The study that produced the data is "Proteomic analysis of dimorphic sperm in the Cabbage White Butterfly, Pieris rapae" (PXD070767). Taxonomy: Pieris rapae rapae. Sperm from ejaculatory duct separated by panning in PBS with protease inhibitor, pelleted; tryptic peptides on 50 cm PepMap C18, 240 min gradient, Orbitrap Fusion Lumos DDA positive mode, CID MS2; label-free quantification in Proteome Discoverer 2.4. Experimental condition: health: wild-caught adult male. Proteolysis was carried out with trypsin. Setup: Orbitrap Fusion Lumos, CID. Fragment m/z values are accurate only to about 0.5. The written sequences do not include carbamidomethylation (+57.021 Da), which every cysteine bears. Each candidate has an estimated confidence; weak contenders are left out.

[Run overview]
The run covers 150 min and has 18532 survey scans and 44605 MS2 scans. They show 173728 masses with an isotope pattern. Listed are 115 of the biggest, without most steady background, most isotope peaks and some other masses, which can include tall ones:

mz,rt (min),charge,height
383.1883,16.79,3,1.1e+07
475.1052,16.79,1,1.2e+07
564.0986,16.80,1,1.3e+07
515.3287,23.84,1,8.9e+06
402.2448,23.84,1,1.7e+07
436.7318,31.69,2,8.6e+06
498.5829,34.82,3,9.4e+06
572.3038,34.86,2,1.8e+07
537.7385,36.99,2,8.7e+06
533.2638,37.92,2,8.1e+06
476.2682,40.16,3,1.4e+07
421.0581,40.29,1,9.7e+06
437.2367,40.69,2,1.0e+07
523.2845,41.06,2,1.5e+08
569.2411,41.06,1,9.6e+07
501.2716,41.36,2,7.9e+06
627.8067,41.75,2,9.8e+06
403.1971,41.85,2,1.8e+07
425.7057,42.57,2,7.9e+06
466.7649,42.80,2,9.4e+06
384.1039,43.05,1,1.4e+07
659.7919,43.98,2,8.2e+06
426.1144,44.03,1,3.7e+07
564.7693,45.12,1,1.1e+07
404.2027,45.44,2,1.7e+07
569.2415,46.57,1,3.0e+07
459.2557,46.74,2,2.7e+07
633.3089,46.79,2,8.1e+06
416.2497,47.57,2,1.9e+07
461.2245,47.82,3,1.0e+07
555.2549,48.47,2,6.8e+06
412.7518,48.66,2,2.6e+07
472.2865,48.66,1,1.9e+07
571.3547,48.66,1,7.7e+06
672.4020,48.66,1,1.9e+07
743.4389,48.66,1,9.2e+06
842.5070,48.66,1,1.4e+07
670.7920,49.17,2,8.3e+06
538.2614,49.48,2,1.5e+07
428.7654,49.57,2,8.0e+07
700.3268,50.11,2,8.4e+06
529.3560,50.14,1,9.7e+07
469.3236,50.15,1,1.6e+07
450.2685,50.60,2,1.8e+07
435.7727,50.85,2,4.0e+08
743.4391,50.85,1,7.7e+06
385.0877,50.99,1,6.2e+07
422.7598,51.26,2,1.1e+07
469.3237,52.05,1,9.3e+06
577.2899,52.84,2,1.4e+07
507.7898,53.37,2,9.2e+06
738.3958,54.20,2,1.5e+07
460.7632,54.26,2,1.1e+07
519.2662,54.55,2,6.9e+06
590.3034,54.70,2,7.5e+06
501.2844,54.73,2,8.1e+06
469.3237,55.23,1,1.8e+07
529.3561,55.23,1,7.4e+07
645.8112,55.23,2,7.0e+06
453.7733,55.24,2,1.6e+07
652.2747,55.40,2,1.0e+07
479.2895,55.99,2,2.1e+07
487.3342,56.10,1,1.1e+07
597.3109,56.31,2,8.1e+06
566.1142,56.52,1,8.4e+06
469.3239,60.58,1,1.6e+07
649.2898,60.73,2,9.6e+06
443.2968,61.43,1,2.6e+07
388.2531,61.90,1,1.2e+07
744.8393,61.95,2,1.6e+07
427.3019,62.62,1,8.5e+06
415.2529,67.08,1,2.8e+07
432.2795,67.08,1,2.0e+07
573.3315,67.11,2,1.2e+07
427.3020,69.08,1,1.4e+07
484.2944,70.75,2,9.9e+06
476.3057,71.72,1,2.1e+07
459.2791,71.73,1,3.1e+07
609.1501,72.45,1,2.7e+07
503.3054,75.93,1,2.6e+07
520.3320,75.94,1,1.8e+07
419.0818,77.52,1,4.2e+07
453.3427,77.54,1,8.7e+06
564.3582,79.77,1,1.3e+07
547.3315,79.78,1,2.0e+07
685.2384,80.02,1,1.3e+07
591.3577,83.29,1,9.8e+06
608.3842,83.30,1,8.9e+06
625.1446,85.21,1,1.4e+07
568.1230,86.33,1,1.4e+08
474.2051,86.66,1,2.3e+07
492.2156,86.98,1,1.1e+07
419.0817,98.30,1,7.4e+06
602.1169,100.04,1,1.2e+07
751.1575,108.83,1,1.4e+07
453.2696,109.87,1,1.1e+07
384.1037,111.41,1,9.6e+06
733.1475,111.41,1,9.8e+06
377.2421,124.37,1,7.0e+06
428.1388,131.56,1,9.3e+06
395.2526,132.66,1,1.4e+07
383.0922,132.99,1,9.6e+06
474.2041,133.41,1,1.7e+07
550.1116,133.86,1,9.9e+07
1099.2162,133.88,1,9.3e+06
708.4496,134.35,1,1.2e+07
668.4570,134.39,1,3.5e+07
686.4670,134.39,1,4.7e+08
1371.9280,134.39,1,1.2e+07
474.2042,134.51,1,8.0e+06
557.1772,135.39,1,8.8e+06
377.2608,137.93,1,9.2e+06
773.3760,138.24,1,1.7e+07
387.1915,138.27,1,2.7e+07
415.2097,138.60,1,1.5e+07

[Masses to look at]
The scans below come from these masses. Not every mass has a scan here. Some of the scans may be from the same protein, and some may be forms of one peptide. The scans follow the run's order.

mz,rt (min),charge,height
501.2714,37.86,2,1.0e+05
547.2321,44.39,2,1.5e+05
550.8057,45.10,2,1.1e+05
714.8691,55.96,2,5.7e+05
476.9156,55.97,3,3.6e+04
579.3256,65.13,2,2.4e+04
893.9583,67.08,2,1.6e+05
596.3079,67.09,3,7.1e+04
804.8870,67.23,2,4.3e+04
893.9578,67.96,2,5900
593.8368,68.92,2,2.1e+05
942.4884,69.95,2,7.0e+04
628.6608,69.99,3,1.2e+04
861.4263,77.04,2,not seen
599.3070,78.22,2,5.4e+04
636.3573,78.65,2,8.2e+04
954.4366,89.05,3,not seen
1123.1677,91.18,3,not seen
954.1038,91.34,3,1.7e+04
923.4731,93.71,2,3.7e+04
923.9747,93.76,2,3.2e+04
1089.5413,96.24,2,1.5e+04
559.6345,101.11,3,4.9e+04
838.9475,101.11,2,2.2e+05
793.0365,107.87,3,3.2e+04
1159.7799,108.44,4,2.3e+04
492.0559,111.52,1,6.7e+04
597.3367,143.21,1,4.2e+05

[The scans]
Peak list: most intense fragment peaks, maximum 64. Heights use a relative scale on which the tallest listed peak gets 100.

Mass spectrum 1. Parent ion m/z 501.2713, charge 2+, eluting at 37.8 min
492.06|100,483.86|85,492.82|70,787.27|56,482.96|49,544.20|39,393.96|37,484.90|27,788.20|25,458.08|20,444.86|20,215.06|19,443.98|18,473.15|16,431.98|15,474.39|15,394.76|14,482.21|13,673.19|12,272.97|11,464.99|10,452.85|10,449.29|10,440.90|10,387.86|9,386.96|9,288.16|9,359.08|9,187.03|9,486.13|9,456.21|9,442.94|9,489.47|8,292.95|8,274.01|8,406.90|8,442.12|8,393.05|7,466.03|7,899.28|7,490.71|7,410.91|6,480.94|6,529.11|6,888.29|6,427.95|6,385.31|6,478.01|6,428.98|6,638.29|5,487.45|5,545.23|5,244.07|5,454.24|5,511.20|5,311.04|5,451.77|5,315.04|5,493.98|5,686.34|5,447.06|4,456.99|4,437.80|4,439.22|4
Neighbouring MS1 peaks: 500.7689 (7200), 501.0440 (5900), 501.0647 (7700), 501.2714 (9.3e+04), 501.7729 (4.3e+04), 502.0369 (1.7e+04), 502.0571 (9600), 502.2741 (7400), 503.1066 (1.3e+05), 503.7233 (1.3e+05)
Peak identities: 288.16 = y2; 359.08 = y3; 473.15 = y4; 544.20 = y5; 673.19 = y6; 787.27 = y7; 393.96 = y7^2; 888.29 = y8; 444.86 = y8^2; 215.06 = b2; 458.08 = b4; 529.11 = b5; 311.04 = b3-H2O; 511.20 = b5-H2O; 187.03 = a2; 492.06 = prec-H2O^2; 545.23 = y5+i; 788.20 = y7+i
Best hit: LTNEANALR (very strong)
From: a variant or close relative of Uncharacterized protein (PIBRA_LOCUS3012, A0A9P0T2Z9, Pieris brassicae)

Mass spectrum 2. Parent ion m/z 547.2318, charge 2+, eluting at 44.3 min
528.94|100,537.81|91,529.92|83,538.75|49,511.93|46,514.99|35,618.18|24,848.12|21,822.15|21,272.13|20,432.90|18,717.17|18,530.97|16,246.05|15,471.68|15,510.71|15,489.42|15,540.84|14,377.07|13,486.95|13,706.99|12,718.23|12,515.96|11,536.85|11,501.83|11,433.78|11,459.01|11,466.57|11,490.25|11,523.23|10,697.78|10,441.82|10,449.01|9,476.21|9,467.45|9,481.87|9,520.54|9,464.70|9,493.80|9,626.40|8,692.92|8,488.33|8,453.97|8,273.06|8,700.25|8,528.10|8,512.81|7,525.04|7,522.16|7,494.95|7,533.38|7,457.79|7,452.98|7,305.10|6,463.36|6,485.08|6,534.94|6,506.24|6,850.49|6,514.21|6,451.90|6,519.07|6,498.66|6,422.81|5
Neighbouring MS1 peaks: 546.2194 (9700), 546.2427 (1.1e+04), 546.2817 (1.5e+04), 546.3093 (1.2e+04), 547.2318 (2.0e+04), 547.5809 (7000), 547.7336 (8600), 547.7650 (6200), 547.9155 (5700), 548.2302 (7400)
Peak identities: 272.13 = y2; 618.18 = y5; 717.17 = y6; 848.12 = y7; 246.05 = b2; 377.07 = b3; 476.21 = b4; 706.99 = b6; 822.15 = b7; 700.25 = y6-NH3; 459.01 = b4-NH3; 537.81 = prec-H2O^2
Best hit: NMMVACDPR (very strong)
From: Tubulin beta chain (PIBRA_LOCUS461, A0A9P0WWP4, Pieris brassicae)

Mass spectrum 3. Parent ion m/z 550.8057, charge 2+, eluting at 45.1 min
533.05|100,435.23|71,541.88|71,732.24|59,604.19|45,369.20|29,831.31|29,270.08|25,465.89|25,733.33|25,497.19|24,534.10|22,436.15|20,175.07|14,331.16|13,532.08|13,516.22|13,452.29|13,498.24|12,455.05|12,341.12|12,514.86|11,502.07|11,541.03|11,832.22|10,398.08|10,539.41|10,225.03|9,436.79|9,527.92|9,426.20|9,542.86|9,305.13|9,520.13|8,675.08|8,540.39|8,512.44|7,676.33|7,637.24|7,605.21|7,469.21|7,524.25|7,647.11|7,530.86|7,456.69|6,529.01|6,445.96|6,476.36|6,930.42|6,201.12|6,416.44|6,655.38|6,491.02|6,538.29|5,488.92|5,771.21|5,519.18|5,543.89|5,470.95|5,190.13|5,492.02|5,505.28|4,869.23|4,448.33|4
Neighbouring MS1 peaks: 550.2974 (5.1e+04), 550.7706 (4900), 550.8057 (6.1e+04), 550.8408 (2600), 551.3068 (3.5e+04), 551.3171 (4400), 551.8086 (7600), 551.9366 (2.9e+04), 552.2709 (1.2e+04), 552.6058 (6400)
Peak identities: 175.07 = y1; 331.16 = y3; 604.19 = y6; 732.24 = y8; 831.31 = y9; 930.42 = y10; 465.89 = y10^2; 270.08 = b3; 369.20 = b4; 426.20 = b5; 497.19 = b6; 655.38 = b8; 869.23 = b10; 637.24 = b8-H2O; 341.12 = a4; 469.21 = a6; 541.88 = prec-H2O^2; 605.21 = y6+i; 733.33 = y8+i; 832.22 = y9+i
Best hit: VAVVGAGTDVGR (very strong)
From: Malate dehydrogenase, mitochondrial (PMACD_LOCUS6687, A0A821RYU2, Pieris macdunnoughi)

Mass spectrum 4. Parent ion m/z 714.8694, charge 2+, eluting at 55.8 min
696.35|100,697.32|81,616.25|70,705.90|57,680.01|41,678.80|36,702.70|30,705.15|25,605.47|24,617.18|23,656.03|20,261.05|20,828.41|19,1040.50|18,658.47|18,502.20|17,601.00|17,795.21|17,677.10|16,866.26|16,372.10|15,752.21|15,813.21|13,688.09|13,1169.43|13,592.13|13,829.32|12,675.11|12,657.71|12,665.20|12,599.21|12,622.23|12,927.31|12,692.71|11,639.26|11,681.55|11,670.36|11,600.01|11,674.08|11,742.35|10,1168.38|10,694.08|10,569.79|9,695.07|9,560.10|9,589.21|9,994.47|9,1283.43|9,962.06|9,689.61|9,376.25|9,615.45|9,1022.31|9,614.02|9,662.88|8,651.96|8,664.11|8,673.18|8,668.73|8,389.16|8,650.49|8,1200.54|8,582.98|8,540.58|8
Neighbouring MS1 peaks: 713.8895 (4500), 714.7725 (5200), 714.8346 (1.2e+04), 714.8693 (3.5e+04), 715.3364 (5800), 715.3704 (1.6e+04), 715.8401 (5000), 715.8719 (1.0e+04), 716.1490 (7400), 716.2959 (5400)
Peak identities: 261.05 = y2; 389.16 = y3; 502.20 = y4; 616.25 = y5; 828.41 = y7; 1200.54 = y10; 650.49 = y11^2; 813.21 = b7; 927.31 = b8; 1040.50 = b9; 1168.38 = b10; 372.10 = y3-NH3; 599.21 = y5-NH3; 582.98 = b5-H2O; 795.21 = b7-H2O; 705.90 = prec-H2O^2; 617.18 = y5+i; 829.32 = y7+i
Best hit: EVDEQLVNIQNK (very strong)
From: Tubulin beta chain (PIBRA_LOCUS461, A0A9P0WWP4, Pieris brassicae)

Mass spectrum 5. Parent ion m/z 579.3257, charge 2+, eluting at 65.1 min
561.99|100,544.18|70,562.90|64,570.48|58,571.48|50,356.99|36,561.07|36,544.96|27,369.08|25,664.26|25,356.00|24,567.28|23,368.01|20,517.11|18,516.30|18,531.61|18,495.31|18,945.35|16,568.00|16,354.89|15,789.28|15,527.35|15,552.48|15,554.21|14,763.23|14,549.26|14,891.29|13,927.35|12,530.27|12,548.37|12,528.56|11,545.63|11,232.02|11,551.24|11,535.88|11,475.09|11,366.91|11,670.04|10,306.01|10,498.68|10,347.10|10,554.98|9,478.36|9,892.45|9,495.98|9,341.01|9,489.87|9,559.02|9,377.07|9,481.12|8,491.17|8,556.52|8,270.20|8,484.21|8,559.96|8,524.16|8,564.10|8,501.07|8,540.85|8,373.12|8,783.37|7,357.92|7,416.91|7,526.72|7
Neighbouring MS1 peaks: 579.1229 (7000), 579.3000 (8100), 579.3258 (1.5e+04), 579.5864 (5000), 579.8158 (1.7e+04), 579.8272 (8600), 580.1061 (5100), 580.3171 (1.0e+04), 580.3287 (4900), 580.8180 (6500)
Peak identities: 306.01 = y2; 377.07 = y3; 491.17 = y4; 789.28 = y7; 945.35 = y9; 270.20 = b3; 369.08 = b4; 554.21 = b6; 570.48 = prec-H2O^2
Best hit: VLGVNAINAMR (strong)
From: Malate dehydrogenase, mitochondrial (PMACD_LOCUS6687, A0A821RYU2, Pieris macdunnoughi)

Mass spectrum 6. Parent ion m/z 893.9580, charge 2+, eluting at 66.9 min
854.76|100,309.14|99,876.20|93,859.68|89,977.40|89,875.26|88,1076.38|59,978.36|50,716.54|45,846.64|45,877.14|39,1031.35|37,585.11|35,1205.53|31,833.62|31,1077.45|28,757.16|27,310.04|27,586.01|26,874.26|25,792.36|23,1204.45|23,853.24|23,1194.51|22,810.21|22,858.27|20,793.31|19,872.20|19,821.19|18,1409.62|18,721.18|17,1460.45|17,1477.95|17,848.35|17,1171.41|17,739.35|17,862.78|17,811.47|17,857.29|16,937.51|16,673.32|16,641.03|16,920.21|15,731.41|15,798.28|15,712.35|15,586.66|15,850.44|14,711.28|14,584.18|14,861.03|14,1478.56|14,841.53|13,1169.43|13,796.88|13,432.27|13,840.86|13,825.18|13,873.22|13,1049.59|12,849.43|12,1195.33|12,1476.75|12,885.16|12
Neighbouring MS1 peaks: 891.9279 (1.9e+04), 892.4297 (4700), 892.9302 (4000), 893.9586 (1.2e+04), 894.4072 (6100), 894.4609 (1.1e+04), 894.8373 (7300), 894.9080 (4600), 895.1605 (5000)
Peak identities: 673.32 = y7; 833.62 = y8; 920.21 = y9; 977.40 = y10; 1076.38 = y11; 1204.45 = y12; 716.54 = y14^2; 711.28 = b6; 810.21 = b7; 1171.41 = b11; 792.36 = b7-H2O; 850.44 = b8-NH3; 937.51 = b9-NH3; 885.16 = prec-H2O^2; 978.36 = y10+i; 1077.45 = y11+i
Best hit: EIINLQVGSCGNQIGGK (very strong)
From: Tubulin beta chain (PIBRA_LOCUS461, A0A9P0WWP4, Pieris brassicae)

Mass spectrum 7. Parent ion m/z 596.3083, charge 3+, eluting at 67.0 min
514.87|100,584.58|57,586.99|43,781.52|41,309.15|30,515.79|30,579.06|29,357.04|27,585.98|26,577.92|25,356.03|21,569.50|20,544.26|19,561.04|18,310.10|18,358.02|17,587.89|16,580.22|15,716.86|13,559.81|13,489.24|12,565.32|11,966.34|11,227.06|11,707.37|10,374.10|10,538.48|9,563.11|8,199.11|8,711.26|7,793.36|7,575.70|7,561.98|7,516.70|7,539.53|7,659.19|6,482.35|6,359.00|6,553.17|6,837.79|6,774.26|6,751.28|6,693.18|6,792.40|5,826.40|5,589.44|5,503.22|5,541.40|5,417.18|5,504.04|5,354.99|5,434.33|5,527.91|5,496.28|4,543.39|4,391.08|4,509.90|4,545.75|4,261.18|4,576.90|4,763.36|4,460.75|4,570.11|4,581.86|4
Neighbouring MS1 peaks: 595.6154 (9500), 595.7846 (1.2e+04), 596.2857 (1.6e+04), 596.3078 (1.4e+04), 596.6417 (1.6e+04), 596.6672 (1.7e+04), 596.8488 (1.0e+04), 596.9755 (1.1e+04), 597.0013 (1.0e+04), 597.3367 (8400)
Peak identities: 261.18 = y3; 374.10 = y4; 309.15 = y6^2; 417.18 = y8^2; 460.75 = y9^2; 489.24 = y10^2; 711.26 = b6; 434.33 = b8^2; 565.32 = b5-H2O; 707.37 = b13^2 or y14-H2O^2
Best hit: EIINLQVGSCGNQIGGK (very strong)
From: Tubulin beta chain (PIBRA_LOCUS461, A0A9P0WWP4, Pieris brassicae)

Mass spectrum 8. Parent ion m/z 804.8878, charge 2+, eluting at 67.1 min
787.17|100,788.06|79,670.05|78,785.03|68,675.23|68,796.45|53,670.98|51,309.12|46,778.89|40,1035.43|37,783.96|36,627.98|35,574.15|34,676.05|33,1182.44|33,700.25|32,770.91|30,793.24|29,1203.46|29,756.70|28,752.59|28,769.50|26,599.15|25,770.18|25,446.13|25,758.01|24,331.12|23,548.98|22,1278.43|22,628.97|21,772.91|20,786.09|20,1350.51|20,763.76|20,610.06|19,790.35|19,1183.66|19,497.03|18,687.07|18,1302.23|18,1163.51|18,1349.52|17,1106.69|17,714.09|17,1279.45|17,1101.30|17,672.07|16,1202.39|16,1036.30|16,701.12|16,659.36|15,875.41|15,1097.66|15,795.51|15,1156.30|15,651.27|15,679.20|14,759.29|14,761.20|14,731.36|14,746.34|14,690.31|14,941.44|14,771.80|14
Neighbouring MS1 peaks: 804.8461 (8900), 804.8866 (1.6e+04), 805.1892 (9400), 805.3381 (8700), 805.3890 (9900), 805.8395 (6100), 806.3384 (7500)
Peak identities: 331.12 = y3; 446.13 = y4; 574.15 = y6; 675.23 = y7; 875.41 = y9; 1035.43 = y10; 1182.44 = y11; 769.50 = y14^2; 1163.51 = b11; 1278.43 = b12; 793.24 = a7; 676.05 = y7+i; 1036.30 = y10+i; 1279.45 = b12+i
Best hit: ANQLFCSITGADPSK (very strong)
From: Malate dehydrogenase, mitochondrial (PMACD_LOCUS6687, A0A821RYU2, Pieris macdunnoughi)

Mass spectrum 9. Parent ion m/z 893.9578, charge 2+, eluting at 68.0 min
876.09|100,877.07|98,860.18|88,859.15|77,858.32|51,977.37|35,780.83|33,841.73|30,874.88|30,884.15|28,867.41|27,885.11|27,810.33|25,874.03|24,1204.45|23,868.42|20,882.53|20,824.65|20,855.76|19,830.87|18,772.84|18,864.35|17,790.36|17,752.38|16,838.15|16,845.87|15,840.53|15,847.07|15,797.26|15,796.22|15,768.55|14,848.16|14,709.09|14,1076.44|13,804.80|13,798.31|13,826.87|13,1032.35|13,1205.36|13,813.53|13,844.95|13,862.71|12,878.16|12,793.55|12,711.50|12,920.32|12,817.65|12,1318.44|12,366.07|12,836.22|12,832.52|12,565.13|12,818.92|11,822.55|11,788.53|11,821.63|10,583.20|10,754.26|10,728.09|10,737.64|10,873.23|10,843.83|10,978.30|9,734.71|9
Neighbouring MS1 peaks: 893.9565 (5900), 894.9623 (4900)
The same precursor as scan 6. Recurring here: that scan's b6, b7, y9, y10, y11 and y12.
Peak identities: 920.32 = y9; 977.37 = y10; 1076.44 = y11; 1204.45 = y12; 772.84 = y15^2; 583.20 = b5; 711.50 = b6; 810.33 = b7; 867.41 = b8; 565.13 = b5-H2O; 978.30 = y10+i; 1205.36 = y12+i
Best hit: EIINLQVGSCGNQIGGK (strong)
From: Tubulin beta chain (PIBRA_LOCUS461, A0A9P0WWP4, Pieris brassicae)

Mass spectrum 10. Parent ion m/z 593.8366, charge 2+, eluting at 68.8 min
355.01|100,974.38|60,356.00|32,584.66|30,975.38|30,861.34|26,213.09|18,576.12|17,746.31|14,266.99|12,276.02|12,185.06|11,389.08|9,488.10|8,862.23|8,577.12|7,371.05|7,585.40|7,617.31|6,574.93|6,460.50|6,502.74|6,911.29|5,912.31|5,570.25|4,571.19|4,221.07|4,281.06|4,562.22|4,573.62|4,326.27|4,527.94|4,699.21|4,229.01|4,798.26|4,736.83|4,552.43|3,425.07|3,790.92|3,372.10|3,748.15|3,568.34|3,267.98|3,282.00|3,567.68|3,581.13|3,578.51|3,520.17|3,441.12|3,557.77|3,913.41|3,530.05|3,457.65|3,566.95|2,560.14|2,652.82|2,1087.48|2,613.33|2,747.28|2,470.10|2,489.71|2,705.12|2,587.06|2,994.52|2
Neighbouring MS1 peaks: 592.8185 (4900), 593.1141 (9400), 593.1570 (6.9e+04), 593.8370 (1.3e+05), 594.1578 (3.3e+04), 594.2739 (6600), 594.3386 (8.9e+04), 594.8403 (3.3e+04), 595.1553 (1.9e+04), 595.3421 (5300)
Peak identities: 276.02 = y2; 389.08 = y3; 488.10 = y4; 617.31 = y5; 746.31 = y6; 861.34 = y7; 974.38 = y8; 1087.48 = y9; 213.09 = b2; 326.27 = b3; 441.12 = b4; 570.25 = b5; 699.21 = b6; 798.26 = b7; 371.05 = y3-H2O; 994.52 = b9-H2O; 185.06 = a2; 584.66 = prec-H2O^2; 747.28 = y6+i; 862.23 = y7+i; 975.38 = y8+i
Best hit: VLLDEEVLTR (very strong)
From: Uncharacterized protein (PIBRA_LOCUS3012, A0A9P0T2Z9, Pieris brassicae)

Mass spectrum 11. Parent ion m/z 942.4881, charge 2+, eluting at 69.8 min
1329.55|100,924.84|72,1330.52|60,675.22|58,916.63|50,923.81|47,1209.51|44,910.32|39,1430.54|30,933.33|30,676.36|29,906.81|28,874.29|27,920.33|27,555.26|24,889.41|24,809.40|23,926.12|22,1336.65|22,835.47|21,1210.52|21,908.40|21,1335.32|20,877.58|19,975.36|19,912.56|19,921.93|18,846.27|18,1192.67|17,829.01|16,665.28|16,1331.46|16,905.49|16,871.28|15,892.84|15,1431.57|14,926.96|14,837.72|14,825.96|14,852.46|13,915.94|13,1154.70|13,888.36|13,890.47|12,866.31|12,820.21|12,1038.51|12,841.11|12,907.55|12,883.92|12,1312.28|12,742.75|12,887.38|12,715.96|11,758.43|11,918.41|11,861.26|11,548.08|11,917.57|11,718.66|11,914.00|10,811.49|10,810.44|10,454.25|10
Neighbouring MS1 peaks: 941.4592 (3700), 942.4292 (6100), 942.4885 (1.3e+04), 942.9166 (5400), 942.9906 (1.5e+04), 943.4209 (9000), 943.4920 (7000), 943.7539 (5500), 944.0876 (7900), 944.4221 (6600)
Peak identities: 675.22 = y6; 871.28 = y8; 1329.55 = y12; 665.28 = y12^2; 1430.54 = y13; 715.96 = y13^2; 454.25 = b4; 555.26 = b5; 1209.51 = b11; 835.47 = b8-H2O; 933.33 = prec-H2O^2; 676.36 = y6+i; 1210.52 = b11+i; 1330.52 = y12+i; 1431.57 = y13+i
Best hit: IINITPSNCPVPVNMSK (strong)
From: Uncharacterized protein (PIBRA_LOCUS3012, A0A9P0T2Z9, Pieris brassicae)

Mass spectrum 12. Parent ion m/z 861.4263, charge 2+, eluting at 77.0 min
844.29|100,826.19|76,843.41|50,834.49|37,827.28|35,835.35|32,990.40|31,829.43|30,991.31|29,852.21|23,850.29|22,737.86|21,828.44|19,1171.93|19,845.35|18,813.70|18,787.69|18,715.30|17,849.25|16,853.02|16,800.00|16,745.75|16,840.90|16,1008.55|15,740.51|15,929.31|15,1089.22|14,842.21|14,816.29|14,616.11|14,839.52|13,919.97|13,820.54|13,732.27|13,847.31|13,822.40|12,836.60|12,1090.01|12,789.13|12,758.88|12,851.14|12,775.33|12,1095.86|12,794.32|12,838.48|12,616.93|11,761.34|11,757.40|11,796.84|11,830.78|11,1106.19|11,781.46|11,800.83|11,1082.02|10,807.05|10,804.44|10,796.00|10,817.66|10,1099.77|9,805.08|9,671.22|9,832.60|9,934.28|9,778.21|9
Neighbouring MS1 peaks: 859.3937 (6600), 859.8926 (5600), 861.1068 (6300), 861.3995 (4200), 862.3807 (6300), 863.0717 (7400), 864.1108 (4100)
Peak identities: 990.40 = y8; 732.27 = b8; 829.43 = b9; 715.30 = b8-NH3
Best hit: NGVAGYAVPNLNEFEK (very weak)
From: Malate dehydrogenase, mitochondrial (PMACD_LOCUS6687, A0A821RYU2, Pieris macdunnoughi), if the peptide is right

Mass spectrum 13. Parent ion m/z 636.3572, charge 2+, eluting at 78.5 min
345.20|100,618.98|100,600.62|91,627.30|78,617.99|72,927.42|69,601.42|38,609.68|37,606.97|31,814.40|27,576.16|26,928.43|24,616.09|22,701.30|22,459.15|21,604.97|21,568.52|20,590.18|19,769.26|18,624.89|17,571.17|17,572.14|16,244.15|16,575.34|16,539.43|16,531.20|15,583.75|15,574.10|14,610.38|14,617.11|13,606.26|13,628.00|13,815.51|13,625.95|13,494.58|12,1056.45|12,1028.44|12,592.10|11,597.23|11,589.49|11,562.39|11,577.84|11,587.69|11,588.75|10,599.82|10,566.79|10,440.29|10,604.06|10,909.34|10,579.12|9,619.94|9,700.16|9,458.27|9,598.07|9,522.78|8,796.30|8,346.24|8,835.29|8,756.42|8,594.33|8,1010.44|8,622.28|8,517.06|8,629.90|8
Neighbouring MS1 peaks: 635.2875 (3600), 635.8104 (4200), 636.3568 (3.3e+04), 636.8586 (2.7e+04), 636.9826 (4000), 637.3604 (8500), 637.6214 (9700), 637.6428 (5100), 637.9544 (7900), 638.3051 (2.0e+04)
Peak identities: 244.15 = y2; 345.20 = y3; 458.27 = y4; 459.15 = b4; 701.30 = b6; 814.40 = b7; 927.42 = b8; 1028.44 = b9; 440.29 = y4-H2O; 1010.44 = b9-H2O; 627.30 = prec-H2O^2; 815.51 = b7+i; 928.43 = b8+i
Best hit: TDLEIELITPK (very strong)
From: Uncharacterized protein (PIBRA_LOCUS3012, A0A9P0T2Z9, Pieris brassicae)

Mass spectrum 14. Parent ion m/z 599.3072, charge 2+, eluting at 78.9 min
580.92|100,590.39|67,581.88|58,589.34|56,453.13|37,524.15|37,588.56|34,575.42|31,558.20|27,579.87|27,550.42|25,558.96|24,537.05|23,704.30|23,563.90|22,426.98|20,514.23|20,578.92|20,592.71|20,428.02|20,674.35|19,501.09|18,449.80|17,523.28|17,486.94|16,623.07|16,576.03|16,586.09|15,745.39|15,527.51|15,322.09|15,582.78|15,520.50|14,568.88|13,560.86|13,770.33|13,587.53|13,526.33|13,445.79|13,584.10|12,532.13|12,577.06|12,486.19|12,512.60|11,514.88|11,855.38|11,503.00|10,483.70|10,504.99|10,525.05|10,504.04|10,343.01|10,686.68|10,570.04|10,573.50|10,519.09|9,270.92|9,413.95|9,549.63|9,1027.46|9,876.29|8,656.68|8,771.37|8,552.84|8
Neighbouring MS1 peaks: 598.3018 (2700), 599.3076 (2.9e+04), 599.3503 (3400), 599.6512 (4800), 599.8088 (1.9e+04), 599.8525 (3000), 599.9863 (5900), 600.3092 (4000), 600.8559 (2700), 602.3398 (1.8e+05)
Peak identities: 322.09 = y2; 453.13 = y3; 524.15 = y4; 623.07 = y5; 770.33 = y6; 449.80 = y7^2; 1027.46 = y8; 514.23 = y8^2; 575.42 = b5; 674.35 = b6; 745.39 = b7; 876.29 = b8; 558.20 = b5-NH3; 590.39 = prec-H2O^2; 525.05 = y4+i; 771.37 = y6+i
Best hit: VAEQFVAMFR (very strong)
From: Tubulin beta chain (PIBRA_LOCUS461, A0A9P0WWP4, Pieris brassicae)

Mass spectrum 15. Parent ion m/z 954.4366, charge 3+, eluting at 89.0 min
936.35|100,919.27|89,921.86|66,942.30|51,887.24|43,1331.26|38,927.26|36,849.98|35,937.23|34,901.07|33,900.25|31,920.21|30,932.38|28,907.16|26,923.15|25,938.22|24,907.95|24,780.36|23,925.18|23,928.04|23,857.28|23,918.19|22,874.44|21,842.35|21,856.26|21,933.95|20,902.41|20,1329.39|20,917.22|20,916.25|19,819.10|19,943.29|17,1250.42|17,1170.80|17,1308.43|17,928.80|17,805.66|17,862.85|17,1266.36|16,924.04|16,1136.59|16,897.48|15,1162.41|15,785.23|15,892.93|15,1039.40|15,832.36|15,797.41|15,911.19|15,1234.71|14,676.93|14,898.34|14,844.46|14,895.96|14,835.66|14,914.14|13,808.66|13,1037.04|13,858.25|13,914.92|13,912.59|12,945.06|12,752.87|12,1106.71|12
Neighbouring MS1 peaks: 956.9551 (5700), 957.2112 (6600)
Peak identities: none made
Best hit: unidentified

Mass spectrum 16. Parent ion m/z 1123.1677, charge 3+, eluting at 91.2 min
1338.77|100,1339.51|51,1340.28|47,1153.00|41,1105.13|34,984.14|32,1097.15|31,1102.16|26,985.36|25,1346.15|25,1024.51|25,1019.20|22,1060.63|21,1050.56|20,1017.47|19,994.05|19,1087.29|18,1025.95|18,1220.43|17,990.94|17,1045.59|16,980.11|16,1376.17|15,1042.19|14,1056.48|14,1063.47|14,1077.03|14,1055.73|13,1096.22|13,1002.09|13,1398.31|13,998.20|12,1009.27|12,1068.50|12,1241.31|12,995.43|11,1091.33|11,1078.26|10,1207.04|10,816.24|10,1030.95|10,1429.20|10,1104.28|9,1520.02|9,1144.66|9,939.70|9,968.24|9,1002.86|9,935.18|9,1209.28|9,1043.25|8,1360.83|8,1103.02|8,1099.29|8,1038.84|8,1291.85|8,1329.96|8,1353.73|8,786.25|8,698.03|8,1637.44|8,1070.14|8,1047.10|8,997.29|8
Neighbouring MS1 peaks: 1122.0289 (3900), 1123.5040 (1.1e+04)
Peak identities: 786.25 = y7; 1045.59 = y10; 1050.56 = y21^2; 1153.00 = y23^2; 1056.48 = y30^3; 935.18 = b8; 1063.47 = b9; 997.29 = b17^2; 1637.44 = b14-H2O
Best hit: EAEGCDCLQGFQMEHSLGGGTGAGMGTLLINR isolated at M+1 (very weak); or EAEGCDCLQGFQ(+0.98)MEHSLGGGTGAGMGTLLINR (very weak); or EAEGCDCLQ(+0.98)GFQMEHSLGGGTGAGMGTLLINR (very weak)
From: Tubulin beta chain (PIBRA_LOCUS461, A0A9P0WWP4, Pieris brassicae), if the peptide is right

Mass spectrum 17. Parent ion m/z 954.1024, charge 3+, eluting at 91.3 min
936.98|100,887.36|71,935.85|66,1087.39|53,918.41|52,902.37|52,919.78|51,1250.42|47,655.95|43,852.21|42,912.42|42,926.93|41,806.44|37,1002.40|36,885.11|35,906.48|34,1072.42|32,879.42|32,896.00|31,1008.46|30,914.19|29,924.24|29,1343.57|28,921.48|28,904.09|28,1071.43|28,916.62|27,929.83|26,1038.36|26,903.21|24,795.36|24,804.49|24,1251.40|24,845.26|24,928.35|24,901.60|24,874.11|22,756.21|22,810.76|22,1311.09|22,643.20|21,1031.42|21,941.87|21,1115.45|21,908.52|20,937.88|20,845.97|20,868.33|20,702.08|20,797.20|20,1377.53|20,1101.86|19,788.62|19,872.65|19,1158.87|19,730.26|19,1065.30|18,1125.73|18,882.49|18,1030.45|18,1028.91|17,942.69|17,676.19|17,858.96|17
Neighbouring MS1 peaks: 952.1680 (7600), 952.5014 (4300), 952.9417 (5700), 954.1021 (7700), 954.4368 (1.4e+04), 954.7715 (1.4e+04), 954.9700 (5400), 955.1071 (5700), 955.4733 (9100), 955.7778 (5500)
Peak identities: 845.26 = y8; 902.37 = y9; 1030.45 = y10; 1087.39 = y11; 1071.43 = y19^2; 1038.36 = b9; 756.21 = b13^2; 887.36 = b15^2; 1008.46 = b18^2; 1065.30 = b20^2; 1343.57 = b25^2; 643.20 = y5-NH3; 1250.42 = y12 or b11; 903.21 = y9+i
Best hit: SGPFGCLYRPDNFVYGQGGGANNWAR (strong)
From: Tubulin beta chain (PIBRA_LOCUS461, A0A9P0WWP4, Pieris brassicae)

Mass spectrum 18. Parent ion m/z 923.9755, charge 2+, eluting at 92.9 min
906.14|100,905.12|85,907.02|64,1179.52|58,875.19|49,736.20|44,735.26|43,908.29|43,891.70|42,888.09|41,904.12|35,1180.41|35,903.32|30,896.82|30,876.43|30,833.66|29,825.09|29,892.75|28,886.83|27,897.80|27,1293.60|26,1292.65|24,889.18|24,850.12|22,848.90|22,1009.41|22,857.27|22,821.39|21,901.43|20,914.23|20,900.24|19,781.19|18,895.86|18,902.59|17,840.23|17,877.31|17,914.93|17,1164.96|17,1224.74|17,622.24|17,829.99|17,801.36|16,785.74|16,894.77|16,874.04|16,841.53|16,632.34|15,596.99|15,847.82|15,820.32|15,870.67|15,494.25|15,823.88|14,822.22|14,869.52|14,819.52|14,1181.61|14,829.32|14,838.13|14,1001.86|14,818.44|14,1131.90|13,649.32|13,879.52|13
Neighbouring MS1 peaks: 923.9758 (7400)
Peak identities: 494.25 = y4; 622.24 = y5; 735.26 = y6; 1179.52 = y11; 1292.65 = y12; 838.13 = b8; 649.32 = b6-H2O; 820.32 = b8-H2O; 1180.41 = y11+i
Best hit: MSSTFIGNTTAIQSIFK isolated at M+1 (moderate)
From: Tubulin beta chain (PIBRA_LOCUS461, A0A9P0WWP4, Pieris brassicae), if the peptide is right

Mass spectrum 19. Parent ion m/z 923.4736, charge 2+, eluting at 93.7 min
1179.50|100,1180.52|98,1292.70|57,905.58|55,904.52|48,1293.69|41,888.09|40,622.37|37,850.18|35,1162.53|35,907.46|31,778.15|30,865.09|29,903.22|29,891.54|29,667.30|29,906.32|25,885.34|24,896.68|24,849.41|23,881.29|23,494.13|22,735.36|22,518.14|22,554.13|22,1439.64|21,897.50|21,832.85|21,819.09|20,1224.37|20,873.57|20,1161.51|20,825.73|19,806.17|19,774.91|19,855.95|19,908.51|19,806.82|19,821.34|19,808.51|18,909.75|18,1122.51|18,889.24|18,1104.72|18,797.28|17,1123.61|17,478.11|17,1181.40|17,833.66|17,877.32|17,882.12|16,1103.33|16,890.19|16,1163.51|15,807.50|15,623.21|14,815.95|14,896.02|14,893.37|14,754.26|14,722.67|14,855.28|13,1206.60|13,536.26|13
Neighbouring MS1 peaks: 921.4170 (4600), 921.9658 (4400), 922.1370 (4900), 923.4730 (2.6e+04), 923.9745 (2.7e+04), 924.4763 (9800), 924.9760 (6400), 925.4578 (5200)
Peak identities: 494.13 = y4; 622.37 = y5; 735.36 = y6; 907.46 = y8; 1122.51 = y10; 1179.50 = y11; 1292.70 = y12; 554.13 = b5; 667.30 = b6; 1224.37 = b12; 536.26 = b5-H2O; 821.34 = b8-NH3; 1206.60 = b12-H2O; 1439.64 = b14 or y13; 623.21 = y5+i; 908.51 = y8+i; 1293.69 = y12+i
Best hit: MSSTFIGNTTAIQSIFK (very strong)
From: Tubulin beta chain (PIBRA_LOCUS461, A0A9P0WWP4, Pieris brassicae)

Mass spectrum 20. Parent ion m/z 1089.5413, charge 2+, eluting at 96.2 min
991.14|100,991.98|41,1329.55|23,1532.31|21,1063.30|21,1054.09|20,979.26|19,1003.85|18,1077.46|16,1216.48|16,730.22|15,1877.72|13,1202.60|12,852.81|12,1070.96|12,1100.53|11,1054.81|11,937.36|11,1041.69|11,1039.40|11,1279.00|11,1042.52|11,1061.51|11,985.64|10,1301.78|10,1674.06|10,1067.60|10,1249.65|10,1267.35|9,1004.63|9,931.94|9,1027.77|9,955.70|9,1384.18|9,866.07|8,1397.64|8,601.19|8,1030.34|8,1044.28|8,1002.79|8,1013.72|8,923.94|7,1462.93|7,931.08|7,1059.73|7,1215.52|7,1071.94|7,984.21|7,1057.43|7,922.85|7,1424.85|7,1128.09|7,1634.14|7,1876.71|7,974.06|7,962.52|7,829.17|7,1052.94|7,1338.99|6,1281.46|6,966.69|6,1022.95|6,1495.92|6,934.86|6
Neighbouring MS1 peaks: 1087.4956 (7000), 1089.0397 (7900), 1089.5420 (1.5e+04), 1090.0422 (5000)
Peak identities: 730.22 = y7; 829.17 = y8; 1100.53 = y11; 1215.52 = y12; 866.07 = y17^2; 1003.85 = y19^2; 962.52 = b9; 1077.46 = b10; 1876.71 = b18
Best hit: GLFEGPTFIDSALVEQGDPGK isolated at M+1 (strong)
From: Malate dehydrogenase, mitochondrial (PMACD_LOCUS6687, A0A821RYU2, Pieris macdunnoughi)

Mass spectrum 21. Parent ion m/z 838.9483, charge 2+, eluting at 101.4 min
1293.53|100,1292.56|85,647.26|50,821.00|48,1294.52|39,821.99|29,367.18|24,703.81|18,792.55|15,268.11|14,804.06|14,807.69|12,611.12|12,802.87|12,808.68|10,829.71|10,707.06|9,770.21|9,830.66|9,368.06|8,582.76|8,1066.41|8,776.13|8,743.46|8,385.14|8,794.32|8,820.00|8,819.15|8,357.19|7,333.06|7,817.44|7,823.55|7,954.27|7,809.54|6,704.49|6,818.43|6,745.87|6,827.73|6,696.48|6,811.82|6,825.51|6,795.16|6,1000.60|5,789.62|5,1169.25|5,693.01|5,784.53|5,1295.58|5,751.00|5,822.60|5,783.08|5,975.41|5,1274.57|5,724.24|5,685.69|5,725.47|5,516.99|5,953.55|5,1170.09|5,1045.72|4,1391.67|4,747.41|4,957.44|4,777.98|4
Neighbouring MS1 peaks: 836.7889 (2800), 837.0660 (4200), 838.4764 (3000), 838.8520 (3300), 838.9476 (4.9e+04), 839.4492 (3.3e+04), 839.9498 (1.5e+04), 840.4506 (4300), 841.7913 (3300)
Peak identities: 333.06 = y3; 1066.41 = y9; 1292.56 = y11; 647.26 = y11^2; 1391.67 = y12; 385.14 = b4; 724.24 = b7; 1274.57 = y11-H2O; 268.11 = b3-H2O; 367.18 = b4-H2O; 357.19 = a4; 611.12 = y5 or b6; 829.71 = prec-H2O^2; 368.06 = b4-H2O+i
Best hit: ALTVPELTLQMFDAK (very strong)
From: Tubulin beta chain (PIBRA_LOCUS461, A0A9P0WWP4, Pieris brassicae)

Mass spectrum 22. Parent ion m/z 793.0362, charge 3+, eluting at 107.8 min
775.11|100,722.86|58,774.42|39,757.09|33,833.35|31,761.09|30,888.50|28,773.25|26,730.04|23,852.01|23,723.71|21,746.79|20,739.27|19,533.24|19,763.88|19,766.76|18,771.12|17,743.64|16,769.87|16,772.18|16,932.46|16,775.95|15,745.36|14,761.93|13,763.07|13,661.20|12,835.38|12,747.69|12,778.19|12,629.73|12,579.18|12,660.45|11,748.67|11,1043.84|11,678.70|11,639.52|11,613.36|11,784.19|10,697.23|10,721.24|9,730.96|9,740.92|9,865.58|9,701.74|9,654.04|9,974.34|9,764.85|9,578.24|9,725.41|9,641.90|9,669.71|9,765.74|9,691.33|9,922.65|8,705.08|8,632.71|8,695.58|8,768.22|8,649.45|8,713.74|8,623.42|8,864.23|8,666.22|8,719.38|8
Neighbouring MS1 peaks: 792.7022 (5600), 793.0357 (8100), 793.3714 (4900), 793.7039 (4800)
Peak identities: 578.24 = y5; 649.45 = y6; 932.46 = y9; 719.38 = y13^2; 666.22 = b10^2; 722.86 = b11^2; 864.23 = b14^2; 713.74 = b11-H2O^2; 833.35 = y8 or y15^2
Best hit: CDCFELDYNNLVIAANFLGK isolated at M+1 (moderate)
From: Uncharacterized protein (PIBRA_LOCUS3012, A0A9P0T2Z9, Pieris brassicae), if the peptide is right

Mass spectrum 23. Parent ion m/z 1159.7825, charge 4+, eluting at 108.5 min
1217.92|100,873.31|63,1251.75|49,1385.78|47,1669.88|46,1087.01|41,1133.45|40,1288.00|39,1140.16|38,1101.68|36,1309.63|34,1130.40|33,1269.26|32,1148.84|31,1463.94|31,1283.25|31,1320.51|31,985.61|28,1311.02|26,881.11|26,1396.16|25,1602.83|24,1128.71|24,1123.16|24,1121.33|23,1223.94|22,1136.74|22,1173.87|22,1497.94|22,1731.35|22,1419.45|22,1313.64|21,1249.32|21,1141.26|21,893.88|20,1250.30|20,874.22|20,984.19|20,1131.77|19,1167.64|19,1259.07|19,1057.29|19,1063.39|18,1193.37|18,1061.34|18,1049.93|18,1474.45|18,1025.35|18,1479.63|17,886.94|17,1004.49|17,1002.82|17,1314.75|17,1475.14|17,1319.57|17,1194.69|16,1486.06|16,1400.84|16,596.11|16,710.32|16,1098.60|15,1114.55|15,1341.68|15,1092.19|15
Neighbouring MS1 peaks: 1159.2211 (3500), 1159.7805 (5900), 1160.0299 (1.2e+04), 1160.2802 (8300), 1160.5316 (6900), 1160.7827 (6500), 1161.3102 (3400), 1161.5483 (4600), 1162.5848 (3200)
Peak identities: 710.32 = y5; 873.31 = y6; 1057.29 = y8; 1283.25 = y32^3; 1173.87 = b21^2; 1400.84 = b25^2; 1474.45 = b26^2; 874.22 = y6+i
Best hit: VSDCVVEPYNTTLAVNQLVENTDHTFCLDNEALYDICFR isolated at M+1 (weak)
From: Tubulin beta chain (PIBRA_LOCUS461, A0A9P0WWP4, Pieris brassicae), if the peptide is right

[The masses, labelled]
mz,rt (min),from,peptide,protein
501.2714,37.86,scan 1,LTNEANALR,a variant or close relative of Uncharacterized protein (A0A9P0T2Z9)
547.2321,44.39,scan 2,NMMVACDPR,Tubulin beta chain (A0A9P0WWP4)
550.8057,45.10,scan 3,VAVVGAGTDVGR,"Malate dehydrogenase, mitochondrial (A0A821RYU2)"
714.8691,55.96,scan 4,EVDEQLVNIQNK,Tubulin beta chain (A0A9P0WWP4)
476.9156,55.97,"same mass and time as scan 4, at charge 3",EVDEQLVNIQNK,Tubulin beta chain (A0A9P0WWP4)
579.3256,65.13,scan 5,VLGVNAINAMR,"Malate dehydrogenase, mitochondrial (A0A821RYU2)"
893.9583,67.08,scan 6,EIINLQVGSCGNQIGGK,Tubulin beta chain (A0A9P0WWP4)
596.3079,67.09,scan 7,EIINLQVGSCGNQIGGK,Tubulin beta chain (A0A9P0WWP4)
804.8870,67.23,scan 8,ANQLFCSITGADPSK,"Malate dehydrogenase, mitochondrial (A0A821RYU2)"
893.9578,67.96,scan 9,EIINLQVGSCGNQIGGK,Tubulin beta chain (A0A9P0WWP4)
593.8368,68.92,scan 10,VLLDEEVLTR,Uncharacterized protein (A0A9P0T2Z9)
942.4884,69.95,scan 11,IINITPSNCPVPVNMSK,Uncharacterized protein (A0A9P0T2Z9)
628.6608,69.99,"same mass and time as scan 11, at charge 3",IINITPSNCPVPVNMSK,Uncharacterized protein (A0A9P0T2Z9)
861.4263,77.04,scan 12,NGVAGYAVPNLNEFEK (only a guess),"Malate dehydrogenase, mitochondrial (A0A821RYU2), if the peptide is right"
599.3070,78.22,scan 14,VAEQFVAMFR,Tubulin beta chain (A0A9P0WWP4)
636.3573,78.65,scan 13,TDLEIELITPK,Uncharacterized protein (A0A9P0T2Z9)
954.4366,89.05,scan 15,no label,-
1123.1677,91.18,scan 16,EAEGCDCLQGFQMEHSLGGGTGAGMGTLLINR isolated at M+1 (only a guess),"Tubulin beta chain (A0A9P0WWP4), if the peptide is right"
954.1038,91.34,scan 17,SGPFGCLYRPDNFVYGQGGGANNWAR,Tubulin beta chain (A0A9P0WWP4)
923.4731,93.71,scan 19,MSSTFIGNTTAIQSIFK,Tubulin beta chain (A0A9P0WWP4)
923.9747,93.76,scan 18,MSSTFIGNTTAIQSIFK isolated at M+1 (uncertain),"Tubulin beta chain (A0A9P0WWP4), if the peptide is right"
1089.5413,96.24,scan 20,GLFEGPTFIDSALVEQGDPGK isolated at M+1,"Malate dehydrogenase, mitochondrial (A0A821RYU2)"
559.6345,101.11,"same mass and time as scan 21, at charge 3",ALTVPELTLQMFDAK,Tubulin beta chain (A0A9P0WWP4)
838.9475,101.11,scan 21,ALTVPELTLQMFDAK,Tubulin beta chain (A0A9P0WWP4)
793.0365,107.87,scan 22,CDCFELDYNNLVIAANFLGK isolated at M+1 (uncertain),"Uncharacterized protein (A0A9P0T2Z9), if the peptide is right"
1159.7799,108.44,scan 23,VSDCVVEPYNTTLAVNQLVENTDHTFCLDNEALYDICFR isolated at M+1 (only a guess),"Tubulin beta chain (A0A9P0WWP4), if the peptide is right"
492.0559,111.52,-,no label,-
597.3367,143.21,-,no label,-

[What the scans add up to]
- Scans 1, 10, 11 and 13: 4 peptides of Uncharacterized protein (PIBRA_LOCUS3012, A0A9P0T2Z9, Pieris brassicae) or of its close relatives. Scan 22 may belong here too.
- Scans 2, 4, 6, 7, 9, 14, 17, 19 and 21: 7 peptides of Tubulin beta chain (PIBRA_LOCUS461, A0A9P0WWP4, Pieris brassicae). These scans cover residues 3-19, 78-103, 283-306, 325-336, 363-379 and 381-390 of its 447 residues. Scans 16, 18 and 23 may belong here too.
- Scans 3, 5, 8 and 20: 4 peptides of Malate dehydrogenase, mitochondrial (PMACD_LOCUS6687, A0A821RYU2, Pieris macdunnoughi). These scans cover residues 51-62, 196-221 and 294-314 of its 399 residues. Scan 12 may belong here too.